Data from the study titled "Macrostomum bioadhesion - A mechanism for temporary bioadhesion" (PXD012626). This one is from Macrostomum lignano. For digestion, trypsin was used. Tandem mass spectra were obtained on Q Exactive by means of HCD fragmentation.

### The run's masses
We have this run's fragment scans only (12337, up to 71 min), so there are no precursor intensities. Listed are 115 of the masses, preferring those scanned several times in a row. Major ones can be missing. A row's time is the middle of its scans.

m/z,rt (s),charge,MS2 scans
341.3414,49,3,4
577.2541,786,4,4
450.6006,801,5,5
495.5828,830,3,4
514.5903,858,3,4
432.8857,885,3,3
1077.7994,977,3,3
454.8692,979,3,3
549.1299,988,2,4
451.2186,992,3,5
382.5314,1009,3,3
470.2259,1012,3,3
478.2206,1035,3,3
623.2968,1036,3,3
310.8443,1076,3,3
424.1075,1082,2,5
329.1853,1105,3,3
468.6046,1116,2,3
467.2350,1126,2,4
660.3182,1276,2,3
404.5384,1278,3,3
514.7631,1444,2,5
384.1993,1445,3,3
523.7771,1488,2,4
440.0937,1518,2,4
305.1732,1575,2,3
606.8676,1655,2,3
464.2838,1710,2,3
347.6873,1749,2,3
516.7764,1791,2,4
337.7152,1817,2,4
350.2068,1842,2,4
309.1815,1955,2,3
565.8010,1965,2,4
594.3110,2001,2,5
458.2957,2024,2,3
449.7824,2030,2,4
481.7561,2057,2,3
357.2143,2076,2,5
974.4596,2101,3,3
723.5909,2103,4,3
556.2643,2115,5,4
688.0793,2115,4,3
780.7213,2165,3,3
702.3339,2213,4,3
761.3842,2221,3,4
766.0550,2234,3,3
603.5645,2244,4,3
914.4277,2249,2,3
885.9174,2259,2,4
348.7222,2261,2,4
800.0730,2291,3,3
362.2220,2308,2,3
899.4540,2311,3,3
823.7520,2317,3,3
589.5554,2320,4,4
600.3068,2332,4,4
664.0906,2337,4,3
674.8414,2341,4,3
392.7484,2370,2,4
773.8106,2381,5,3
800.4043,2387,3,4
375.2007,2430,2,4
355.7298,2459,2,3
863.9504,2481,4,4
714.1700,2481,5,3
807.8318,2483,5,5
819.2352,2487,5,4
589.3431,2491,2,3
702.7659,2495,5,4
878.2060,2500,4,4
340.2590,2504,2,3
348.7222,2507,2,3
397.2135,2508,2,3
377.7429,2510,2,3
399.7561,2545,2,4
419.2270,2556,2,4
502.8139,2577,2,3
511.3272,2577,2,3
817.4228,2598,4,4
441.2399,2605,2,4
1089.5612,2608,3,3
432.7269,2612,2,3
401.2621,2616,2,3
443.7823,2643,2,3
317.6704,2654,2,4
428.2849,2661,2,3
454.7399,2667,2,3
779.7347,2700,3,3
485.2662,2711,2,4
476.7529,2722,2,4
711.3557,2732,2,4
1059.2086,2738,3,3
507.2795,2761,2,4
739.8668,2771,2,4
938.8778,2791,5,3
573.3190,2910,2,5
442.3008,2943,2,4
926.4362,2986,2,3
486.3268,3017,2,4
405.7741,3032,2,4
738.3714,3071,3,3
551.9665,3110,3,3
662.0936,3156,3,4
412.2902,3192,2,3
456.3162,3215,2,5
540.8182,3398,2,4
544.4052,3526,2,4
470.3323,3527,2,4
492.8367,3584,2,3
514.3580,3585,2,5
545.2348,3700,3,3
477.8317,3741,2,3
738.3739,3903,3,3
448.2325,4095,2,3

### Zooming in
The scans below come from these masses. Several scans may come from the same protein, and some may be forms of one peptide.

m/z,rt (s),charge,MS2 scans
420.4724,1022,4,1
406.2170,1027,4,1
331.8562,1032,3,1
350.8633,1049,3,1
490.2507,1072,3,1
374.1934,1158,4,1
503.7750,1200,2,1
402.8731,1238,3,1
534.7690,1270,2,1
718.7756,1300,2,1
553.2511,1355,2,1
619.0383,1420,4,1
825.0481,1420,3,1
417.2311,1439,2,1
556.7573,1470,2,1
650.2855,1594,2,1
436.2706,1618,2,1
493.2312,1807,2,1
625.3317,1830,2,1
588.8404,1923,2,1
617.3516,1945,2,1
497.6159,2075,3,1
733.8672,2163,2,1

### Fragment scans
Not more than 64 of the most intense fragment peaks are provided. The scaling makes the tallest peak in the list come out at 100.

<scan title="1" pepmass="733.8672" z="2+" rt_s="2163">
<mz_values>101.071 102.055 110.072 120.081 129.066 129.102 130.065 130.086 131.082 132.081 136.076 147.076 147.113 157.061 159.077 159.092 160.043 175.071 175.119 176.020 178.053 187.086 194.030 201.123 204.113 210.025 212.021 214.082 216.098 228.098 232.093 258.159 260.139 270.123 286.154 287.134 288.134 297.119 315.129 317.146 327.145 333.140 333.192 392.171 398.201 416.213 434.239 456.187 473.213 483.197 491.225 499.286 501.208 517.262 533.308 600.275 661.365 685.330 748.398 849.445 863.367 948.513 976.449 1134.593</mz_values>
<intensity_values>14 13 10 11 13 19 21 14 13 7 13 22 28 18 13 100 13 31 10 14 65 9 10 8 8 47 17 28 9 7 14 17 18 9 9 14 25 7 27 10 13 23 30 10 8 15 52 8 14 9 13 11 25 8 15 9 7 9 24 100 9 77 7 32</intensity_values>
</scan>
Interpretation: SSGTWVTSQVTWK (0.99)
Source protein: GON domain-containing protein (A0A1I8G1P9)
Peak assignments:
ion	m/z
y1	147.113
y2	333.192
y3	434.239
y4	533.308
y5	661.365
y6	748.398
y7	849.445
y8	948.513
y9	1134.593
b2	175.071
b3	232.093
b4	333.140
y1-18	129.102
y1-17	130.086
b2-18	157.061
b3-18	214.082
b4-18	315.129
b5-18	501.208
b6-18	600.275
a2	147.076
int(GT-28)	131.082
int(GT)	159.077
int(VT)	201.123
int(SQ)	216.098
int(WV-28)	258.159
int(TW-28)	260.139
int(TW-18)	270.123
int(WV)	286.154
int(TW)	288.134
int(TSQ)	317.146
int(VTSQ)	416.213
Imm-Q	101.071
Imm-W	159.092

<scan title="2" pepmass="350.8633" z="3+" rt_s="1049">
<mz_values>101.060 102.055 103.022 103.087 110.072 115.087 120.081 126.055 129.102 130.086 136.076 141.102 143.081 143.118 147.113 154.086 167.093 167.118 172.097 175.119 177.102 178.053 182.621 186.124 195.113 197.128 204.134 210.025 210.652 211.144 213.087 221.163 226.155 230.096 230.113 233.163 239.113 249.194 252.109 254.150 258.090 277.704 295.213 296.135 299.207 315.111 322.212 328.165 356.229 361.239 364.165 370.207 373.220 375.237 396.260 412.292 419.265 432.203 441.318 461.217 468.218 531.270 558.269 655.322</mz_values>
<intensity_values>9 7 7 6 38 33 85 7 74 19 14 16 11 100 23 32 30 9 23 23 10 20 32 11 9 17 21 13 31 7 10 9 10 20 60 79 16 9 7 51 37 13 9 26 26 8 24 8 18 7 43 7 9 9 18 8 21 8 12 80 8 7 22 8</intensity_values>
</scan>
Interpretation: [+57.0215]-LKPPPPC[+57.0215]GK (0.50); LK[+57.0215]PPPPC[+57.0215]GK (0.15)
Localization is not certain.
Source protein: GON domain-containing protein (A0A1I8G1P9), if the peptide is right
Peak assignments under the best match:
ion	m/z
y1	147.113
y2	204.134
y3	364.165
y4	461.217
y5	558.269
y6	655.322
y6(2+)	328.165
b2	299.207
b3	396.260
y1-18	129.102
y1-17	130.086
y2-18	186.124
b2-18(2+)	141.102
a1	143.118
int(PC[+57.0215]G)	315.111

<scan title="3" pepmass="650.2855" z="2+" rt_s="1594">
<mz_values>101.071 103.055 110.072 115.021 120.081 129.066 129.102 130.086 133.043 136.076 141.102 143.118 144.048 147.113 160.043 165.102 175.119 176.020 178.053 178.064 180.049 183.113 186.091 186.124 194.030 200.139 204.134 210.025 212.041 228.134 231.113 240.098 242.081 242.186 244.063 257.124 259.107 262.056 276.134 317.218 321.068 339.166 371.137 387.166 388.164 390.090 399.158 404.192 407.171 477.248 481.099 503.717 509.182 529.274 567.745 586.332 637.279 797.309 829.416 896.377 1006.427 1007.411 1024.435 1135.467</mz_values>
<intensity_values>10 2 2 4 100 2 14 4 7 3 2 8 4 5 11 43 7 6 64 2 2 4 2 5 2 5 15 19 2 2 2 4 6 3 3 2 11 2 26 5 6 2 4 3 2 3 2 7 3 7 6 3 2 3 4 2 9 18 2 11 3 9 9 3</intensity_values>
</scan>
Interpretation: FQQVC[+57.0215]C[+57.0215]C[+57.0215]LGK (0.99)
Source protein: GON domain-containing protein (A0A1I8G1P9)
Peak assignments:
ion	m/z
y1	147.113
y2	204.134
y3	317.218
y4	477.248
y5	637.279
y6	797.309
y6(2+)	399.158
y7	896.377
y8	1024.435
b2	276.134
b3	404.192
y1-18	129.102
y1-17	130.086
y2-18	186.124
y8-17	1007.411
b2-17	259.107
b3-17	387.166
int(QV-28)	200.139
int(QV)	228.134
int(QQ)	257.124
int(C[+57.0215]C[+57.0215])	321.068
int(QVC[+57.0215])	388.164
int(C[+57.0215]C[+57.0215]C[+57.0215])	481.099
Imm-Q	101.071
Imm-F	120.081
Imm-C(cam)	133.043

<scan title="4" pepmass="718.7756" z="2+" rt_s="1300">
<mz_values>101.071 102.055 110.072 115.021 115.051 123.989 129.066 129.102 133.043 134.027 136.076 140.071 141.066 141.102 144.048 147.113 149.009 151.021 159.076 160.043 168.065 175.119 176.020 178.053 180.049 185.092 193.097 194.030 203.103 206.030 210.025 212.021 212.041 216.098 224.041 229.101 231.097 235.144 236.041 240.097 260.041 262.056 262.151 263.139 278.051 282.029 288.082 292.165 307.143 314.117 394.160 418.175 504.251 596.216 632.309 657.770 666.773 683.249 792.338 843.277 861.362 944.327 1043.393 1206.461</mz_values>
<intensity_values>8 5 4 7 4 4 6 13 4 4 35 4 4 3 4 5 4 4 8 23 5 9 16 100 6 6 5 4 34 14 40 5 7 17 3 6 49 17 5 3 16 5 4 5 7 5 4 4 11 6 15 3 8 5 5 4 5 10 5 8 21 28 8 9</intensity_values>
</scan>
Interpretation: TEYVTC[+57.0215]SC[+57.0215]EC[+57.0215]K (0.99)
Source protein: GON domain-containing protein (A0A1I8G1P9)
Peak assignments:
ion	m/z
y1	147.113
y2	307.143
y4	596.216
y5	683.249
y6	843.277
y7	944.327
y8	1043.393
y9	1206.461
b2	231.097
b3	394.160
y1-18	129.102
y3-18	418.175
a2	203.103
Imm-E	102.055
Imm-C(cam)	133.043
Imm-Y	136.076

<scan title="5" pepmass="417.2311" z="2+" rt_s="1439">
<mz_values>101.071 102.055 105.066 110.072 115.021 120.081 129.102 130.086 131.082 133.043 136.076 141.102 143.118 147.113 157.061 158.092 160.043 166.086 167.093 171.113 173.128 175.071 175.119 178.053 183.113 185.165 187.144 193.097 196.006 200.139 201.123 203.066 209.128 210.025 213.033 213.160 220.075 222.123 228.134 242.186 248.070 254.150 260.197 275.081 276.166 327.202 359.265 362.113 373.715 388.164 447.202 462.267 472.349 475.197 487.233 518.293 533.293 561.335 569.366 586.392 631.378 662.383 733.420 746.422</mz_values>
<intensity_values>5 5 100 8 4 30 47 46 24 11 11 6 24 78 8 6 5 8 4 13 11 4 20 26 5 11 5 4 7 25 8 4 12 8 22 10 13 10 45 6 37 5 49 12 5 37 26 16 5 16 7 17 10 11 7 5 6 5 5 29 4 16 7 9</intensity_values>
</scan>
Interpretation: SC[+57.0215]NIVIK (0.95)
Source protein: GON domain-containing protein (A0A1I8G1P9)
Peak assignments:
ion	m/z
y1	147.113
y2	260.197
y3	359.265
y4	472.349
y5	586.392
y6	746.422
y6(2+)	373.715
b2	248.070
b3	362.113
b4	475.197
y1-18	129.102
y1-17	130.086
y2-18	242.186
y5-17	569.366
a2	220.075
a4	447.202
int(NIV)	327.202
int(C[+57.0215]NI)	388.164
int(C[+57.0215]NIV)	487.233
Imm-C(cam)	133.043

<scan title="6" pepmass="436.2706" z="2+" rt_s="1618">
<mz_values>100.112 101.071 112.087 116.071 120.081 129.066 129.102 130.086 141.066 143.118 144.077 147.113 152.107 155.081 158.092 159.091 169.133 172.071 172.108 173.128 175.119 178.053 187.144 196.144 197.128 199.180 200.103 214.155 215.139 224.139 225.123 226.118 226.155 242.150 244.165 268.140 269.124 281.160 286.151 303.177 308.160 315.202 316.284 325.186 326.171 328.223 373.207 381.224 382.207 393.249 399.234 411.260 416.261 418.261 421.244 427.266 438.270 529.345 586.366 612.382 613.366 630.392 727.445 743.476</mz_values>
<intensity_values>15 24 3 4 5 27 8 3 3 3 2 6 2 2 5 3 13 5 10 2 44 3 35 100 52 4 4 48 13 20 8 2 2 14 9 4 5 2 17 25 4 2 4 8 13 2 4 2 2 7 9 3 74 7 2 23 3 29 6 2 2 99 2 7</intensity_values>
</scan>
Interpretation: QITIIQR (0.99)
Source protein: GON domain-containing protein (A0A1I8G1P9)
Peak assignments:
ion	m/z
y1	175.119
y2	303.177
y3	416.261
y4	529.345
y5	630.392
y6	743.476
b2	242.150
y1-17	158.092
y2-17	286.151
y3-17	399.234
y5-18	612.382
y5-17	613.366
b2-18	224.139
b2-17	225.123
b3-18	325.186
b3-17	326.171
b4-18	438.270
a1	101.071
a2	214.155
a3	315.202
parent-18(2+)	427.266
int(IT-28)	187.144
int(IT-18)	197.128
int(IT)	215.139
int(ITI)	328.223
Imm-R-17	112.087

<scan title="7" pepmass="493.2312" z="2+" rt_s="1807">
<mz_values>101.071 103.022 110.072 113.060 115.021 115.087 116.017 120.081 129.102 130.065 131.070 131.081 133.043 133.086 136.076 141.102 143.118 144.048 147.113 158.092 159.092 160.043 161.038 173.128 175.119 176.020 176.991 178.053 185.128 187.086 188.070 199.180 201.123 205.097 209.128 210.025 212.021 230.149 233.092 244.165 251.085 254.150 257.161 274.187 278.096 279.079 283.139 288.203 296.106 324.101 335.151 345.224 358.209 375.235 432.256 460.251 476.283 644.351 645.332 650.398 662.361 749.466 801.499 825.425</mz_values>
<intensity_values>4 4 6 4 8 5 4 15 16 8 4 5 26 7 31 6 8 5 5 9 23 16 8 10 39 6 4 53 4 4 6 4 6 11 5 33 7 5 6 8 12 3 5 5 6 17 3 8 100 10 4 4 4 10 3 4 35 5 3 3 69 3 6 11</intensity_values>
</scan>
Interpretation: C[+57.0215]YWTTVR (0.99)
Source protein: GON domain-containing protein (A0A1I8G1P9)
Peak assignments:
ion	m/z
y1	175.119
y2	274.187
y3	375.235
y4	476.283
y5	662.361
y6	825.425
b2	324.101
y1-17	158.092
y2-17	257.161
y3-17	358.209
y5-18	644.351
y5-17	645.332
a1	133.043
a2	296.106
int(TV-28)	173.128
int(TV)	201.123
Imm-Y	136.076
Imm-W	159.092

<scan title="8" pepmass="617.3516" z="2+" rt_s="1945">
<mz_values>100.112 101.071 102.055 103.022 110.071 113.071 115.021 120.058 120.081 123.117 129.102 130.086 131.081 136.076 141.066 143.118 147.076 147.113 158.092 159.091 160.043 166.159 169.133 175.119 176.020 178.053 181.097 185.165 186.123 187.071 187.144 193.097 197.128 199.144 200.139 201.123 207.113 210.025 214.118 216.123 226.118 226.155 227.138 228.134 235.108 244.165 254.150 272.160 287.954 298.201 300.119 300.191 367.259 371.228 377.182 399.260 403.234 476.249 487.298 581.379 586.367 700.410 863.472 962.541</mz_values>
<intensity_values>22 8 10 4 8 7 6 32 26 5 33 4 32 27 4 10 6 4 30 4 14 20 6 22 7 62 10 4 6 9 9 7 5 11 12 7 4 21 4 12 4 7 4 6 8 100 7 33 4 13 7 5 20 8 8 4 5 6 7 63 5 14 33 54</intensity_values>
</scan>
Interpretation: [+57.0215]-TIVYNVVVNR (0.65)
Source protein: GON domain-containing protein (A0A1I8G1P9), if the peptide is right
Peak assignments:
ion	m/z
y1	175.119
y4	487.298
y5	586.367
y6	700.410
y7	863.472
y8	962.541
b2	272.160
b3	371.228
y1-17	158.092
b2-18	254.150
a1	131.081
a2	244.165
int(VYN)	377.182
int(VYNV)	476.249
Imm-Y	136.076

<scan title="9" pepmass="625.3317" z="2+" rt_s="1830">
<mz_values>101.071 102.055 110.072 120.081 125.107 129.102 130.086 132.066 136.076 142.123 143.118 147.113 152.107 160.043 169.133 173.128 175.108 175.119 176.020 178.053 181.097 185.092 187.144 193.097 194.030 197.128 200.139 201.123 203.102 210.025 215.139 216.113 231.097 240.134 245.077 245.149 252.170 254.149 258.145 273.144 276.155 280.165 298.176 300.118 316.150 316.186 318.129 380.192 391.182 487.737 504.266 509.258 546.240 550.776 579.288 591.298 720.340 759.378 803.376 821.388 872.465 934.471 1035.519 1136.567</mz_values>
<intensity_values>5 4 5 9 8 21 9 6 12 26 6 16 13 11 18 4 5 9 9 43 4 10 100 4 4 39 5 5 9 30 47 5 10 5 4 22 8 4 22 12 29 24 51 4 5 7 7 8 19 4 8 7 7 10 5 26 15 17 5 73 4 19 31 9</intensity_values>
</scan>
Interpretation: LTTITESLDEK (0.99)
Source protein: GON domain-containing protein (A0A1I8G1P9)
Peak assignments:
ion	m/z
y1	147.113
y2	276.155
y3	391.182
y4	504.266
y5	591.298
y6	720.340
y7	821.388
y8	934.471
y9	1035.519
y10	1136.567
b2	215.139
b3	316.186
y1-18	129.102
y1-17	130.086
y2-18	258.145
y7-18	803.376
y9-18(2+)	509.258
b2-18	197.128
b3-18	298.176
a2	187.144
int(SL-28)	173.128
int(TT-28)	175.108
int(TT-18)	185.092
int(SL)	201.123
int(TT)	203.102
int(TE)	231.097
int(DE)	245.077
int(TES-18)	300.118
int(SLD)	316.150
int(TES)	318.129
Imm-E	102.055

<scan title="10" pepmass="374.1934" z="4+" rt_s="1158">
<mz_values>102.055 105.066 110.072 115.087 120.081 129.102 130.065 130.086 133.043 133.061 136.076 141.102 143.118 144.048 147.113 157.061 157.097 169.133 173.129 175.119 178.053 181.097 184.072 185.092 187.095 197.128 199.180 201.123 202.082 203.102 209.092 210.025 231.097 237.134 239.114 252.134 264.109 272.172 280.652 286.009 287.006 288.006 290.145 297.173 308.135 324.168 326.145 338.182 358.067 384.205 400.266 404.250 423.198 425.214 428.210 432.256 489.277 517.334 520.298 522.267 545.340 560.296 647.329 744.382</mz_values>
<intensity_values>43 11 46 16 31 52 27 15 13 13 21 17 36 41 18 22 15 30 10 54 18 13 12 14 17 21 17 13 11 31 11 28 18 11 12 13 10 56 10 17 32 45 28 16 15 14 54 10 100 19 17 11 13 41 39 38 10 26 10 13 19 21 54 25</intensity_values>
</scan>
Interpretation: STHVPVEPSC[+57.0215]KPR (0.99)
Source protein: GON domain-containing protein (A0A1I8G1P9)
Peak assignments:
ion	m/z
y1	175.119
y2	272.172
y3	400.266
y4	560.296
y4(2+)	280.652
y5	647.329
y5(2+)	324.168
y6	744.382
b3	326.145
b4	425.214
b5	522.267
y7-18(2+)	428.210
b3-18	308.135
int(THV)	338.182
Imm-E	102.055
Imm-H	110.072
Imm-C(cam)	133.043

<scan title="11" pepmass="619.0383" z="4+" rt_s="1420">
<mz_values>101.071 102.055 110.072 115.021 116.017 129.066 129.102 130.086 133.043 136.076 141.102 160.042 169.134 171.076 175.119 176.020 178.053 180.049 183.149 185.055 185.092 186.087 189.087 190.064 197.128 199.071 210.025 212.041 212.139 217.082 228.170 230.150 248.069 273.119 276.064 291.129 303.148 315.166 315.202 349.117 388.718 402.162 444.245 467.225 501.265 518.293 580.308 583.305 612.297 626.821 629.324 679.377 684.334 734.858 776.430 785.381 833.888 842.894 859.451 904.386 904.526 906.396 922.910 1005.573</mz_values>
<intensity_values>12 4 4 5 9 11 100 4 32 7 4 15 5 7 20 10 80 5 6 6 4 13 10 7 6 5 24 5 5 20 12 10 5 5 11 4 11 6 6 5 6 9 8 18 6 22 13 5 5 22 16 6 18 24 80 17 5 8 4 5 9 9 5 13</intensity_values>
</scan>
Interpretation: KVSEGQC[+57.0215]DTTDSC[+57.0215]TKPVIYER (0.99)
Source protein: GON domain-containing protein (A0A1I8G1P9)
Peak assignments:
ion	m/z
y1	175.119
y3	467.225
y4	580.308
y5	679.377
y6	776.430
y6(2+)	388.718
y7	904.526
y8	1005.573
y9(2+)	583.305
y10(2+)	626.821
y11(2+)	684.334
y12(2+)	734.858
y13(2+)	785.381
y14(2+)	842.894
y15(2+)	922.910
b2	228.170
b3	315.202
b4	444.245
b5	501.265
b6	629.324
b6(2+)	315.166
b8	904.386
y14-18(2+)	833.888
b6-17	612.297
int(SC[+57.0215]T)	349.117
int(SEGQ)	402.162
Imm-Q	101.071
Imm-E	102.055
Imm-C(cam)	133.043
Imm-Y	136.076

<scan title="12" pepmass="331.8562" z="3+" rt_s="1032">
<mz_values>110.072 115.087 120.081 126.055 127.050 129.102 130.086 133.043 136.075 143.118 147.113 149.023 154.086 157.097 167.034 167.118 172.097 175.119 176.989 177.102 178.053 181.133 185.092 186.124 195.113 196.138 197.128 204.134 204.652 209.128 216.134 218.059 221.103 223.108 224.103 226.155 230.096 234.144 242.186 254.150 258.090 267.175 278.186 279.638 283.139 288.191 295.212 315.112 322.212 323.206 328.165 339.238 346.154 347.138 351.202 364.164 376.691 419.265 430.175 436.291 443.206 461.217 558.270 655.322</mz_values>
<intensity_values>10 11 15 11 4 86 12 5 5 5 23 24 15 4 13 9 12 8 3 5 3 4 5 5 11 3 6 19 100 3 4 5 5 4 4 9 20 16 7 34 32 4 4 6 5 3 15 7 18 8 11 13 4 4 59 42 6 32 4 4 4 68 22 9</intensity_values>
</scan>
Interpretation: LKPPPPC[+57.0215]GK (0.99)
Source protein: GON domain-containing protein (A0A1I8G1P9)
Peak assignments:
ion	m/z
y1	147.113
y2	204.134
y3	364.164
y4	461.217
y5	558.270
y5(2+)	279.638
y6	655.322
y6(2+)	328.165
y7(2+)	376.691
b2	242.186
b3	339.238
b4	436.291
b5(2+)	267.175
y1-18	129.102
y1-17	130.086
y2-18	186.124
y3-18	346.154
y3-17	347.138
y4-18	443.206
b3-17	322.212
b4-17	419.265
int(PC[+57.0215]G)	315.112
int(KPP)	323.206
Imm-C(cam)	133.043

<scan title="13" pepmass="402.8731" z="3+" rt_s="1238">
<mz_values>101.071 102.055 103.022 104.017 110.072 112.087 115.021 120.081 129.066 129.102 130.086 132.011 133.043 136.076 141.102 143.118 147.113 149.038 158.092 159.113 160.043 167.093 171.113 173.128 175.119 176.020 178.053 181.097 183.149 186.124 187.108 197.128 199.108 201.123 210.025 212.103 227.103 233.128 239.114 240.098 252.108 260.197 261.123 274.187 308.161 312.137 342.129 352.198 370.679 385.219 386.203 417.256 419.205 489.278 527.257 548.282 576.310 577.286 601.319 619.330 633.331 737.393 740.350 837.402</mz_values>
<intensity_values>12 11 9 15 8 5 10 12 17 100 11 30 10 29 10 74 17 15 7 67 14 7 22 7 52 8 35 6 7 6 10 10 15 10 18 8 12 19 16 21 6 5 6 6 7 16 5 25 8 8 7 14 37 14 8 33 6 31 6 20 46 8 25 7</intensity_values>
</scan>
Interpretation: QQLPYC[+57.0215]NKR (0.99)
Source protein: GON domain-containing protein (A0A1I8G1P9)
Peak assignments:
ion	m/z
y1	175.119
y3	417.256
y4	577.286
y5	740.350
y5(2+)	370.679
y6	837.402
y6(2+)	419.205
y1-17	158.092
b2-18	239.114
b2-17	240.098
b3-18	352.198
a1	101.071
Imm-R-17	112.087
Imm-C(cam)	133.043
Imm-Y	136.076

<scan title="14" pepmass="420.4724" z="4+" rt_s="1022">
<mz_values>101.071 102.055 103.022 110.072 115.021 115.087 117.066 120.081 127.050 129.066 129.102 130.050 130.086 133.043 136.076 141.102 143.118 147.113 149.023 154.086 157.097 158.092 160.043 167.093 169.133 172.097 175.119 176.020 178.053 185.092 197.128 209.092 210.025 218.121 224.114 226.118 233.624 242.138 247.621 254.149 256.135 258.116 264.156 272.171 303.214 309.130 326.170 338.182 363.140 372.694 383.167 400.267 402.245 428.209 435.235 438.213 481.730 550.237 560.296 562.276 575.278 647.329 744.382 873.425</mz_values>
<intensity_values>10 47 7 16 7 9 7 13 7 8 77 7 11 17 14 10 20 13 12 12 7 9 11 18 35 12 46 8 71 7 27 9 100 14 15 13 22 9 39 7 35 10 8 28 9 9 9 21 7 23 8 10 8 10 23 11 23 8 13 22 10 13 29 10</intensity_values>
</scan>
Against scan 10, the neutral mass is about 185.12 Da heavier. Shared peaks include scan 10's y1, y2, y3, y4, y5 and y6.
Interpretation: KSTH[+57.0215]VPVEPSC[+57.0215]KPR (0.65)
Source protein: GON domain-containing protein (A0A1I8G1P9), if the peptide is right
Peak assignments:
ion	m/z
y1	175.119
y2	272.171
y3	400.267
y4	560.296
y5	647.329
y6	744.382
y6(2+)	372.694
y7	873.425
b4(2+)	256.135
y1-17	158.092
y7-18(2+)	428.209
b4-17(2+)	247.621
int(PVE)	326.170
int(STH[+57.0215])	383.167
Imm-E	102.055
Imm-H	110.072
Imm-C(cam)	133.043

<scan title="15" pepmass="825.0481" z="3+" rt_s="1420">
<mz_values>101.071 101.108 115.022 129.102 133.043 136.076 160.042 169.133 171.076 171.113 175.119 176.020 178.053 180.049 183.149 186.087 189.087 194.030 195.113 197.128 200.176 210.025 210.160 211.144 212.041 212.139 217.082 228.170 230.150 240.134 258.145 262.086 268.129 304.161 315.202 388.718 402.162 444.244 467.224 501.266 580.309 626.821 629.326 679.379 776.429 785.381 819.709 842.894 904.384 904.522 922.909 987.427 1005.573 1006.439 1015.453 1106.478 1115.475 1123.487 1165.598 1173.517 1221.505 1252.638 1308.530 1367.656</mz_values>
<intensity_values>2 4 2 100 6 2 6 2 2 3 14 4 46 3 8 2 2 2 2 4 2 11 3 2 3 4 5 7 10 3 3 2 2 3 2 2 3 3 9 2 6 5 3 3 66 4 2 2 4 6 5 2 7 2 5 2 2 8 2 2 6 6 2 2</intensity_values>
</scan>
The same neutral mass as scan 11, in a different charge state and at about the same time. Recurring here: that scan's y6, y6(2+), y7, y8, y10(2+), y13(2+), y14(2+) and y15(2+).
Interpretation: KVSEGQC[+57.0215]DTTDSC[+57.0215]TKPVIYER (0.99)
Source protein: GON domain-containing protein (A0A1I8G1P9)
Peak assignments:
ion	m/z
y1	175.119
y2	304.161
y3	467.224
y4	580.309
y5	679.379
y6	776.429
y6(2+)	388.718
y7	904.522
y8	1005.573
y9	1165.598
y10	1252.638
y10(2+)	626.821
y11	1367.656
y13(2+)	785.381
y14(2+)	842.894
y15(2+)	922.909
y17(2+)	1015.453
y19(2+)	1123.487
b2	228.170
b3	315.202
b4	444.244
b5	501.266
b6	629.326
b8	904.384
b10	1106.478
b11	1221.505
b12	1308.530
y17-18(2+)	1006.439
b2-18	210.160
b2-17	211.144
b9-18	987.427
a1	101.108
a2	200.176
int(PV-28)	169.133
int(GQ)	186.087
int(SE-28)	189.087
int(PV)	197.128
int(TK-18)	212.139
int(SE)	217.082
int(TK)	230.150
int(C[+57.0215]T)	262.086
int(SEGQ)	402.162
Imm-Q	101.071
Imm-C(cam)	133.043
Imm-Y	136.076

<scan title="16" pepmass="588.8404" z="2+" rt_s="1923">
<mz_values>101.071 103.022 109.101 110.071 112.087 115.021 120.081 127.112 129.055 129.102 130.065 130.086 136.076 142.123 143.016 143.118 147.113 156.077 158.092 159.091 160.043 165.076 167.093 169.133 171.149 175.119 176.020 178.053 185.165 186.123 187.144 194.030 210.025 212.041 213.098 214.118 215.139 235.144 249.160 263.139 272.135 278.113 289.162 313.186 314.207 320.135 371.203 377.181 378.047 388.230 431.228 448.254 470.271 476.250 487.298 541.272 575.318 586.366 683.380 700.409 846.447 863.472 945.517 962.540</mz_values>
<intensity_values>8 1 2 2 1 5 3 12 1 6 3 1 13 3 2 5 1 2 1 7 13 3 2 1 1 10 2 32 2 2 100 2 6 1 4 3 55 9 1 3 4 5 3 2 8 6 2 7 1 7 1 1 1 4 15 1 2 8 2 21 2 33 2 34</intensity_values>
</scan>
Interpretation: TIVYNVVVNR (0.99)
Source protein: GON domain-containing protein (A0A1I8G1P9)
Peak assignments:
ion	m/z
y1	175.119
y2	289.162
y3	388.230
y4	487.298
y5	586.366
y6	700.409
y7	863.472
y8	962.540
b2	215.139
b3	314.207
y1-17	158.092
y2-17	272.135
y3-17	371.203
y4-17	470.271
y6-17	683.380
y7-17	846.447
y8-17	945.517
a2	187.144
int(NV-28)	186.123
int(NV)	214.118
int(VY-28)	235.144
int(VY)	263.139
int(YN)	278.113
int(NVV)	313.186
int(VYN)	377.181
int(VYNV)	476.250
Imm-R-17	112.087
Imm-Y	136.076

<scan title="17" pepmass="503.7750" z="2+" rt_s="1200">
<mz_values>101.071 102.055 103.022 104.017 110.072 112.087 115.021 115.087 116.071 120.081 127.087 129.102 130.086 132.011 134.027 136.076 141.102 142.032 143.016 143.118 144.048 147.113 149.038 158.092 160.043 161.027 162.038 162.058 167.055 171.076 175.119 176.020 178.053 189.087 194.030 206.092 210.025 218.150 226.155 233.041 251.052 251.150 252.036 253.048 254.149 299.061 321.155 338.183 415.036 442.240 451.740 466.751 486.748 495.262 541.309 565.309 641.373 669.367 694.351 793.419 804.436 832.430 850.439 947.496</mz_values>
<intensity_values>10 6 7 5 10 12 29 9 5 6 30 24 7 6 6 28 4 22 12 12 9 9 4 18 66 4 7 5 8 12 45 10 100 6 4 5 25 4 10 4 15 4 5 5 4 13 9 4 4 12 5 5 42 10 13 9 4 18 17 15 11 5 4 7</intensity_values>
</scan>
Interpretation: [+57.0215]-RVEVQYR (0.65)
Source protein: GON domain-containing protein (A0A1I8G1P9), if the peptide is right
Peak assignments:
ion	m/z
y1	175.119
y2	338.183
y4	565.309
y5	694.351
y6	793.419
b3	442.240
b4	541.309
b5	669.367
b6	832.430
y1-17	158.092
y2-17	321.155
a5	641.373
a6	804.436
parent-17(2+)	495.262
Imm-Q	101.071
Imm-E	102.055
Imm-R-17	112.087
Imm-Y	136.076

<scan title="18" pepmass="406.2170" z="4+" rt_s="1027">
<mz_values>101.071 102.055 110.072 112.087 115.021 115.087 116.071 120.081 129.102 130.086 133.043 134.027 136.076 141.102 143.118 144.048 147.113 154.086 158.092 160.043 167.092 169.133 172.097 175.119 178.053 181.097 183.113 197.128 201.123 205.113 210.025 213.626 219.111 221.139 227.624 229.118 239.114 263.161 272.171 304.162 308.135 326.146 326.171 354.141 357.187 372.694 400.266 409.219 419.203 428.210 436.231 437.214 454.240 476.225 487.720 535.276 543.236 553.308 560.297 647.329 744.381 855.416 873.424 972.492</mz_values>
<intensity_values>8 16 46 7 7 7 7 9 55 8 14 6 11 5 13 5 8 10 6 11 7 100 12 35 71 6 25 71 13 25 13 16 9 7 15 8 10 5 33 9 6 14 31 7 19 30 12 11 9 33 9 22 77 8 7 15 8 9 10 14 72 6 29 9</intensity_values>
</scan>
Relative to scan 10, the neutral mass is about 128.09 Da heavier. Recurring here: scan 10's y1, y2, y3, y4, y5 and y6. Shifted by that mass: scan 10's b3 to 454.240 (b4 here), b4 to 553.308 (b5 here).
Interpretation: KSTHVPVEPSC[+57.0215]KPR (0.99)
Source protein: GON domain-containing protein (A0A1I8G1P9)
Peak assignments:
ion	m/z
y1	175.119
y2	272.171
y3	400.266
y4	560.297
y5	647.329
y6	744.381
y6(2+)	372.694
y7	873.424
y7(2+)	437.214
y8	972.492
y9(2+)	535.276
y9(3+)	357.187
b4	454.240
b4(2+)	227.624
b5	553.308
y1-17	158.092
y7-18	855.416
y7-18(2+)	428.210
b4-18	436.231
b4-17(2+)	219.111
int(VP-28)	169.133
int(VP)	197.128
int(VE-28)	201.123
int(VE)	229.118
int(TH)	239.114
int(STH-18)	308.135
int(STH)	326.146
int(PVE)	326.171
Imm-E	102.055
Imm-H	110.072
Imm-R-17	112.087
Imm-C(cam)	133.043

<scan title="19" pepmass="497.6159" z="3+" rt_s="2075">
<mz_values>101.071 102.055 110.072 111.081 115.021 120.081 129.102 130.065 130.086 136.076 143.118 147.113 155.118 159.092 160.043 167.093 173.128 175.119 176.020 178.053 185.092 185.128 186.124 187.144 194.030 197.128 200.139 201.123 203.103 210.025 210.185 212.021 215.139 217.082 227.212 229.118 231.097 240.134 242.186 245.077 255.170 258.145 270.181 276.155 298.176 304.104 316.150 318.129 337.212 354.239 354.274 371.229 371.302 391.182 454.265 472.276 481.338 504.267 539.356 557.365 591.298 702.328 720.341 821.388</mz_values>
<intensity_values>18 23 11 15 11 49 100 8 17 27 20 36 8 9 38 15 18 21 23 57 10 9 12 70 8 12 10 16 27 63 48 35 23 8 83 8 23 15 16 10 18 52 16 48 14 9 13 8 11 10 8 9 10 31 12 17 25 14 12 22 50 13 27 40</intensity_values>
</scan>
Relative to scan 9, this peptide measures about 241.18 Da heavier. Shared peaks include scan 9's y1, y2, y3, y4, y5, y6 and y7. Shifted by that mass: that scan's b3 to 557.365 (b5 here).
Interpretation: IKLTTITESLDEK (0.99)
Source protein: GON domain-containing protein (A0A1I8G1P9)
Peak assignments:
ion	m/z
y1	147.113
y2	276.155
y3	391.182
y4	504.267
y5	591.298
y6	720.341
y7	821.388
b2	242.186
b5	557.365
y1-18	129.102
y1-17	130.086
y2-18	258.145
y6-18	702.328
b5-18	539.356
b5-18(2+)	270.181
int(SLD)	316.150
int(TES)	318.129
Imm-E	102.055

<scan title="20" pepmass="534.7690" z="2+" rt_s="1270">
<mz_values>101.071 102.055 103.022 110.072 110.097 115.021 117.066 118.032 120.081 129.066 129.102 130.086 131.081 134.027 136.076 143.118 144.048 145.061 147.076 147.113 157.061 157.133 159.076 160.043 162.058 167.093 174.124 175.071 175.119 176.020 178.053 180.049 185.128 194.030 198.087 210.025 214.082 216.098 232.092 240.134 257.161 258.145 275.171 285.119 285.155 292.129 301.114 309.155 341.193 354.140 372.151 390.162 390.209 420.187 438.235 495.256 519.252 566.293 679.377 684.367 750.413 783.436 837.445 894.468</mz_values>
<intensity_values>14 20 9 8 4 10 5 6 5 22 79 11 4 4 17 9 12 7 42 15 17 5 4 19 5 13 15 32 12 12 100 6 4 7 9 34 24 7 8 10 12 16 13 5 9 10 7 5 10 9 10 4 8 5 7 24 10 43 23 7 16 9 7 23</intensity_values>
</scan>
Interpretation: SSGSAIAGYQK (0.99)
Source protein: GON domain-containing protein (A0A1I8G1P9)
Peak assignments:
ion	m/z
y1	147.113
y2	275.171
y3	438.235
y4	495.256
y5	566.293
y6	679.377
y7	750.413
y8	837.445
y9	894.468
b2	175.071
b3	232.092
b5	390.162
y1-18	129.102
y1-17	130.086
y2-18	257.161
y2-17	258.145
b2-18	157.061
b3-18	214.082
b4-18	301.114
b5-18	372.151
a2	147.076
int(GSA-18)	198.087
int(GSA)	216.098
int(AGY)	292.129
int(AGYQ)	420.187
Imm-Q	101.071
Imm-Y	136.076

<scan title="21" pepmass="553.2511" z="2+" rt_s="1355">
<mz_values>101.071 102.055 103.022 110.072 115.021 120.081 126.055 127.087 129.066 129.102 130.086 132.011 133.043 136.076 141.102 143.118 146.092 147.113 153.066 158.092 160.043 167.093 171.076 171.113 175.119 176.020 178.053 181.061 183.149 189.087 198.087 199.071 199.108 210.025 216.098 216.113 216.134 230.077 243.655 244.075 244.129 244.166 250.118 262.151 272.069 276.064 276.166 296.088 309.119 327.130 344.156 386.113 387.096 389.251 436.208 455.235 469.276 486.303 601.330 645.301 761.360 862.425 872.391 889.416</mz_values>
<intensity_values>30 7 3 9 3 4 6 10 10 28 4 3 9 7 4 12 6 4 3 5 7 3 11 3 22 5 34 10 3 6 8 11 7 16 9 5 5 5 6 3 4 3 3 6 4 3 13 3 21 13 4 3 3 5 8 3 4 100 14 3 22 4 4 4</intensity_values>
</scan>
Interpretation: ESQC[+57.0215]DPLTR (0.99)
Source protein: GON domain-containing protein (A0A1I8G1P9)
Peak assignments:
ion	m/z
y1	175.119
y2	276.166
y3	389.251
y4	486.303
y4(2+)	243.655
y5	601.330
y6	761.360
y7	889.416
y1-17	158.092
y4-17	469.276
y7-17	872.391
y7-18(2+)	436.208
b2-18	199.071
b3-18	327.130
a1	102.055
a2	189.087
int(SQ-18)	198.087
int(SQ)	216.098
int(C[+57.0215]D)	276.064
Imm-Q	101.071
Imm-C(cam)	133.043

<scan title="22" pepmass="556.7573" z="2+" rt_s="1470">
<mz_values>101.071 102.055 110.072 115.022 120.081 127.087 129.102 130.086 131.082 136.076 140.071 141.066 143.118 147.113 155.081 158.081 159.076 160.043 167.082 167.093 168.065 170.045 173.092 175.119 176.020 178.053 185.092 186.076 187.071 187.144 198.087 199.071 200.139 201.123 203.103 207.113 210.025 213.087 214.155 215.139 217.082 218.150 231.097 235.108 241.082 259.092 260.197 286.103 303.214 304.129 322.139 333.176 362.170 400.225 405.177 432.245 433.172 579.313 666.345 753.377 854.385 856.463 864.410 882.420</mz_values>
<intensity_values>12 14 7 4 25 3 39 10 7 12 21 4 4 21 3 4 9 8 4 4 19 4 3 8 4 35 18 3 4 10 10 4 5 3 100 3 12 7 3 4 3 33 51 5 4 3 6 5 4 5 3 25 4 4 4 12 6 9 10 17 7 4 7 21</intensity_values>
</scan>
Interpretation: TEESSFVDAK (0.99)
Source protein: GON domain-containing protein (A0A1I8G1P9)
Peak assignments:
ion	m/z
y1	147.113
y2	218.150
y3	333.176
y4	432.245
y5	579.313
y6	666.345
y7	753.377
y8	882.420
b2	231.097
y1-18	129.102
y1-17	130.086
y2-18	200.139
y2-17	201.123
y8-18	864.410
b2-18	213.087
a2	203.103
int(DA-28)	159.076
int(DA)	187.071
int(ES-18)	199.071
int(SF-28)	207.113
int(ES)	217.082
int(SF)	235.108
int(EE-18)	241.082
int(EE)	259.092
int(SSF-18)	304.129
int(SSF)	322.139
int(FVD)	362.170
Imm-E	102.055
Imm-F	120.081

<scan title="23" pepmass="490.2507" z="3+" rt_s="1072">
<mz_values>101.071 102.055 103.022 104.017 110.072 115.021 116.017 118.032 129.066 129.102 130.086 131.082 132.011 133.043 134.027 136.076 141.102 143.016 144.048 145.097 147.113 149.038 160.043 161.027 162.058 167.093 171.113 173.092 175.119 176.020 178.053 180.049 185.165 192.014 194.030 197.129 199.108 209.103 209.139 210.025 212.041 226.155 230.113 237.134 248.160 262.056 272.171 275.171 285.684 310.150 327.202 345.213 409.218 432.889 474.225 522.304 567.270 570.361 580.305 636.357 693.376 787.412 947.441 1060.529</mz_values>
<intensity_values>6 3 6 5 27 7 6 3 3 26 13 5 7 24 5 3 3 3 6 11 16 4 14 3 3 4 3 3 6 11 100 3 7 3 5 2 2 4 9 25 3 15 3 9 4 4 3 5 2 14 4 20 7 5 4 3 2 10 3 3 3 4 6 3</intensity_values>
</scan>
Interpretation: TAHVIC[+57.0215]GC[+57.0215]PKPTK (0.99)
Source protein: GON domain-containing protein (A0A1I8G1P9)
Peak assignments:
ion	m/z
y1	147.113
y2	248.160
y3	345.213
y5	570.361
y5(2+)	285.684
y7	787.412
y8	947.441
y8(2+)	474.225
y9	1060.529
y10(2+)	580.305
y11(3+)	432.889
b2	173.092
b3	310.150
b4	409.218
b5	522.304
y1-18	129.102
y1-17	130.086
y3-18	327.202
a2	145.097
Imm-H	110.072
Imm-C(cam)	133.043

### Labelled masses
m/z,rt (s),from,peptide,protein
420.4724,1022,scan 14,KSTH[+57.0215]VPVEPSC[+57.0215]KPR (uncertain),"GON domain-containing protein (A0A1I8G1P9), if the peptide is right"
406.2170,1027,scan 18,KSTHVPVEPSC[+57.0215]KPR,GON domain-containing protein (A0A1I8G1P9)
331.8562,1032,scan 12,LKPPPPC[+57.0215]GK,GON domain-containing protein (A0A1I8G1P9)
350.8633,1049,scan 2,[+57.0215]-LKPPPPC[+57.0215]GK (uncertain),"GON domain-containing protein (A0A1I8G1P9), if the peptide is right"
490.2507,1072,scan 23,TAHVIC[+57.0215]GC[+57.0215]PKPTK,GON domain-containing protein (A0A1I8G1P9)
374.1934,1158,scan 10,STHVPVEPSC[+57.0215]KPR,GON domain-containing protein (A0A1I8G1P9)
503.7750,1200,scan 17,[+57.0215]-RVEVQYR (uncertain),"GON domain-containing protein (A0A1I8G1P9), if the peptide is right"
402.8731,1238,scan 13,QQLPYC[+57.0215]NKR,GON domain-containing protein (A0A1I8G1P9)
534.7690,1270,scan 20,SSGSAIAGYQK,GON domain-containing protein (A0A1I8G1P9)
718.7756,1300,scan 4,TEYVTC[+57.0215]SC[+57.0215]EC[+57.0215]K,GON domain-containing protein (A0A1I8G1P9)
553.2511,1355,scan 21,ESQC[+57.0215]DPLTR,GON domain-containing protein (A0A1I8G1P9)
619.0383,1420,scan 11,KVSEGQC[+57.0215]DTTDSC[+57.0215]TKPVIYER,GON domain-containing protein (A0A1I8G1P9)
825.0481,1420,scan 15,KVSEGQC[+57.0215]DTTDSC[+57.0215]TKPVIYER,GON domain-containing protein (A0A1I8G1P9)
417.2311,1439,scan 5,SC[+57.0215]NIVIK,GON domain-containing protein (A0A1I8G1P9)
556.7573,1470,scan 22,TEESSFVDAK,GON domain-containing protein (A0A1I8G1P9)
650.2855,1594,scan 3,FQQVC[+57.0215]C[+57.0215]C[+57.0215]LGK,GON domain-containing protein (A0A1I8G1P9)
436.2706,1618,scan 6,QITIIQR,GON domain-containing protein (A0A1I8G1P9)
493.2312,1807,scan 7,C[+57.0215]YWTTVR,GON domain-containing protein (A0A1I8G1P9)
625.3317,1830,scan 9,LTTITESLDEK,GON domain-containing protein (A0A1I8G1P9)
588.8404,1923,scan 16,TIVYNVVVNR,GON domain-containing protein (A0A1I8G1P9)
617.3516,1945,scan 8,[+57.0215]-TIVYNVVVNR (uncertain),"GON domain-containing protein (A0A1I8G1P9), if the peptide is right"
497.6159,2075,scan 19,IKLTTITESLDEK,GON domain-containing protein (A0A1I8G1P9)
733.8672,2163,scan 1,SSGTWVTSQVTWK,GON domain-containing protein (A0A1I8G1P9)

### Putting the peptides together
- Scans 1, 3, 4, 5, 6, 7, 9, 10, 11, 12, 13, 15, 16, 18, 19, 20, 21, 22 and 23: 18 peptides of GON domain-containing protein (A0A1I8G1P9). These scans cover residues 1889-1901, 1947-1956, 1961-1970, 2109-2117, 2120-2126, 2185-2193, 2206-2216, 2324-2344, 2358-2368, 2380-2392, 2421-2429, 2449-2455, 2479-2491, 2500-2513, 2596-2602 and 2877-2886 of its 4800 residues. Scans 2, 8, 14 and 17 may belong here too.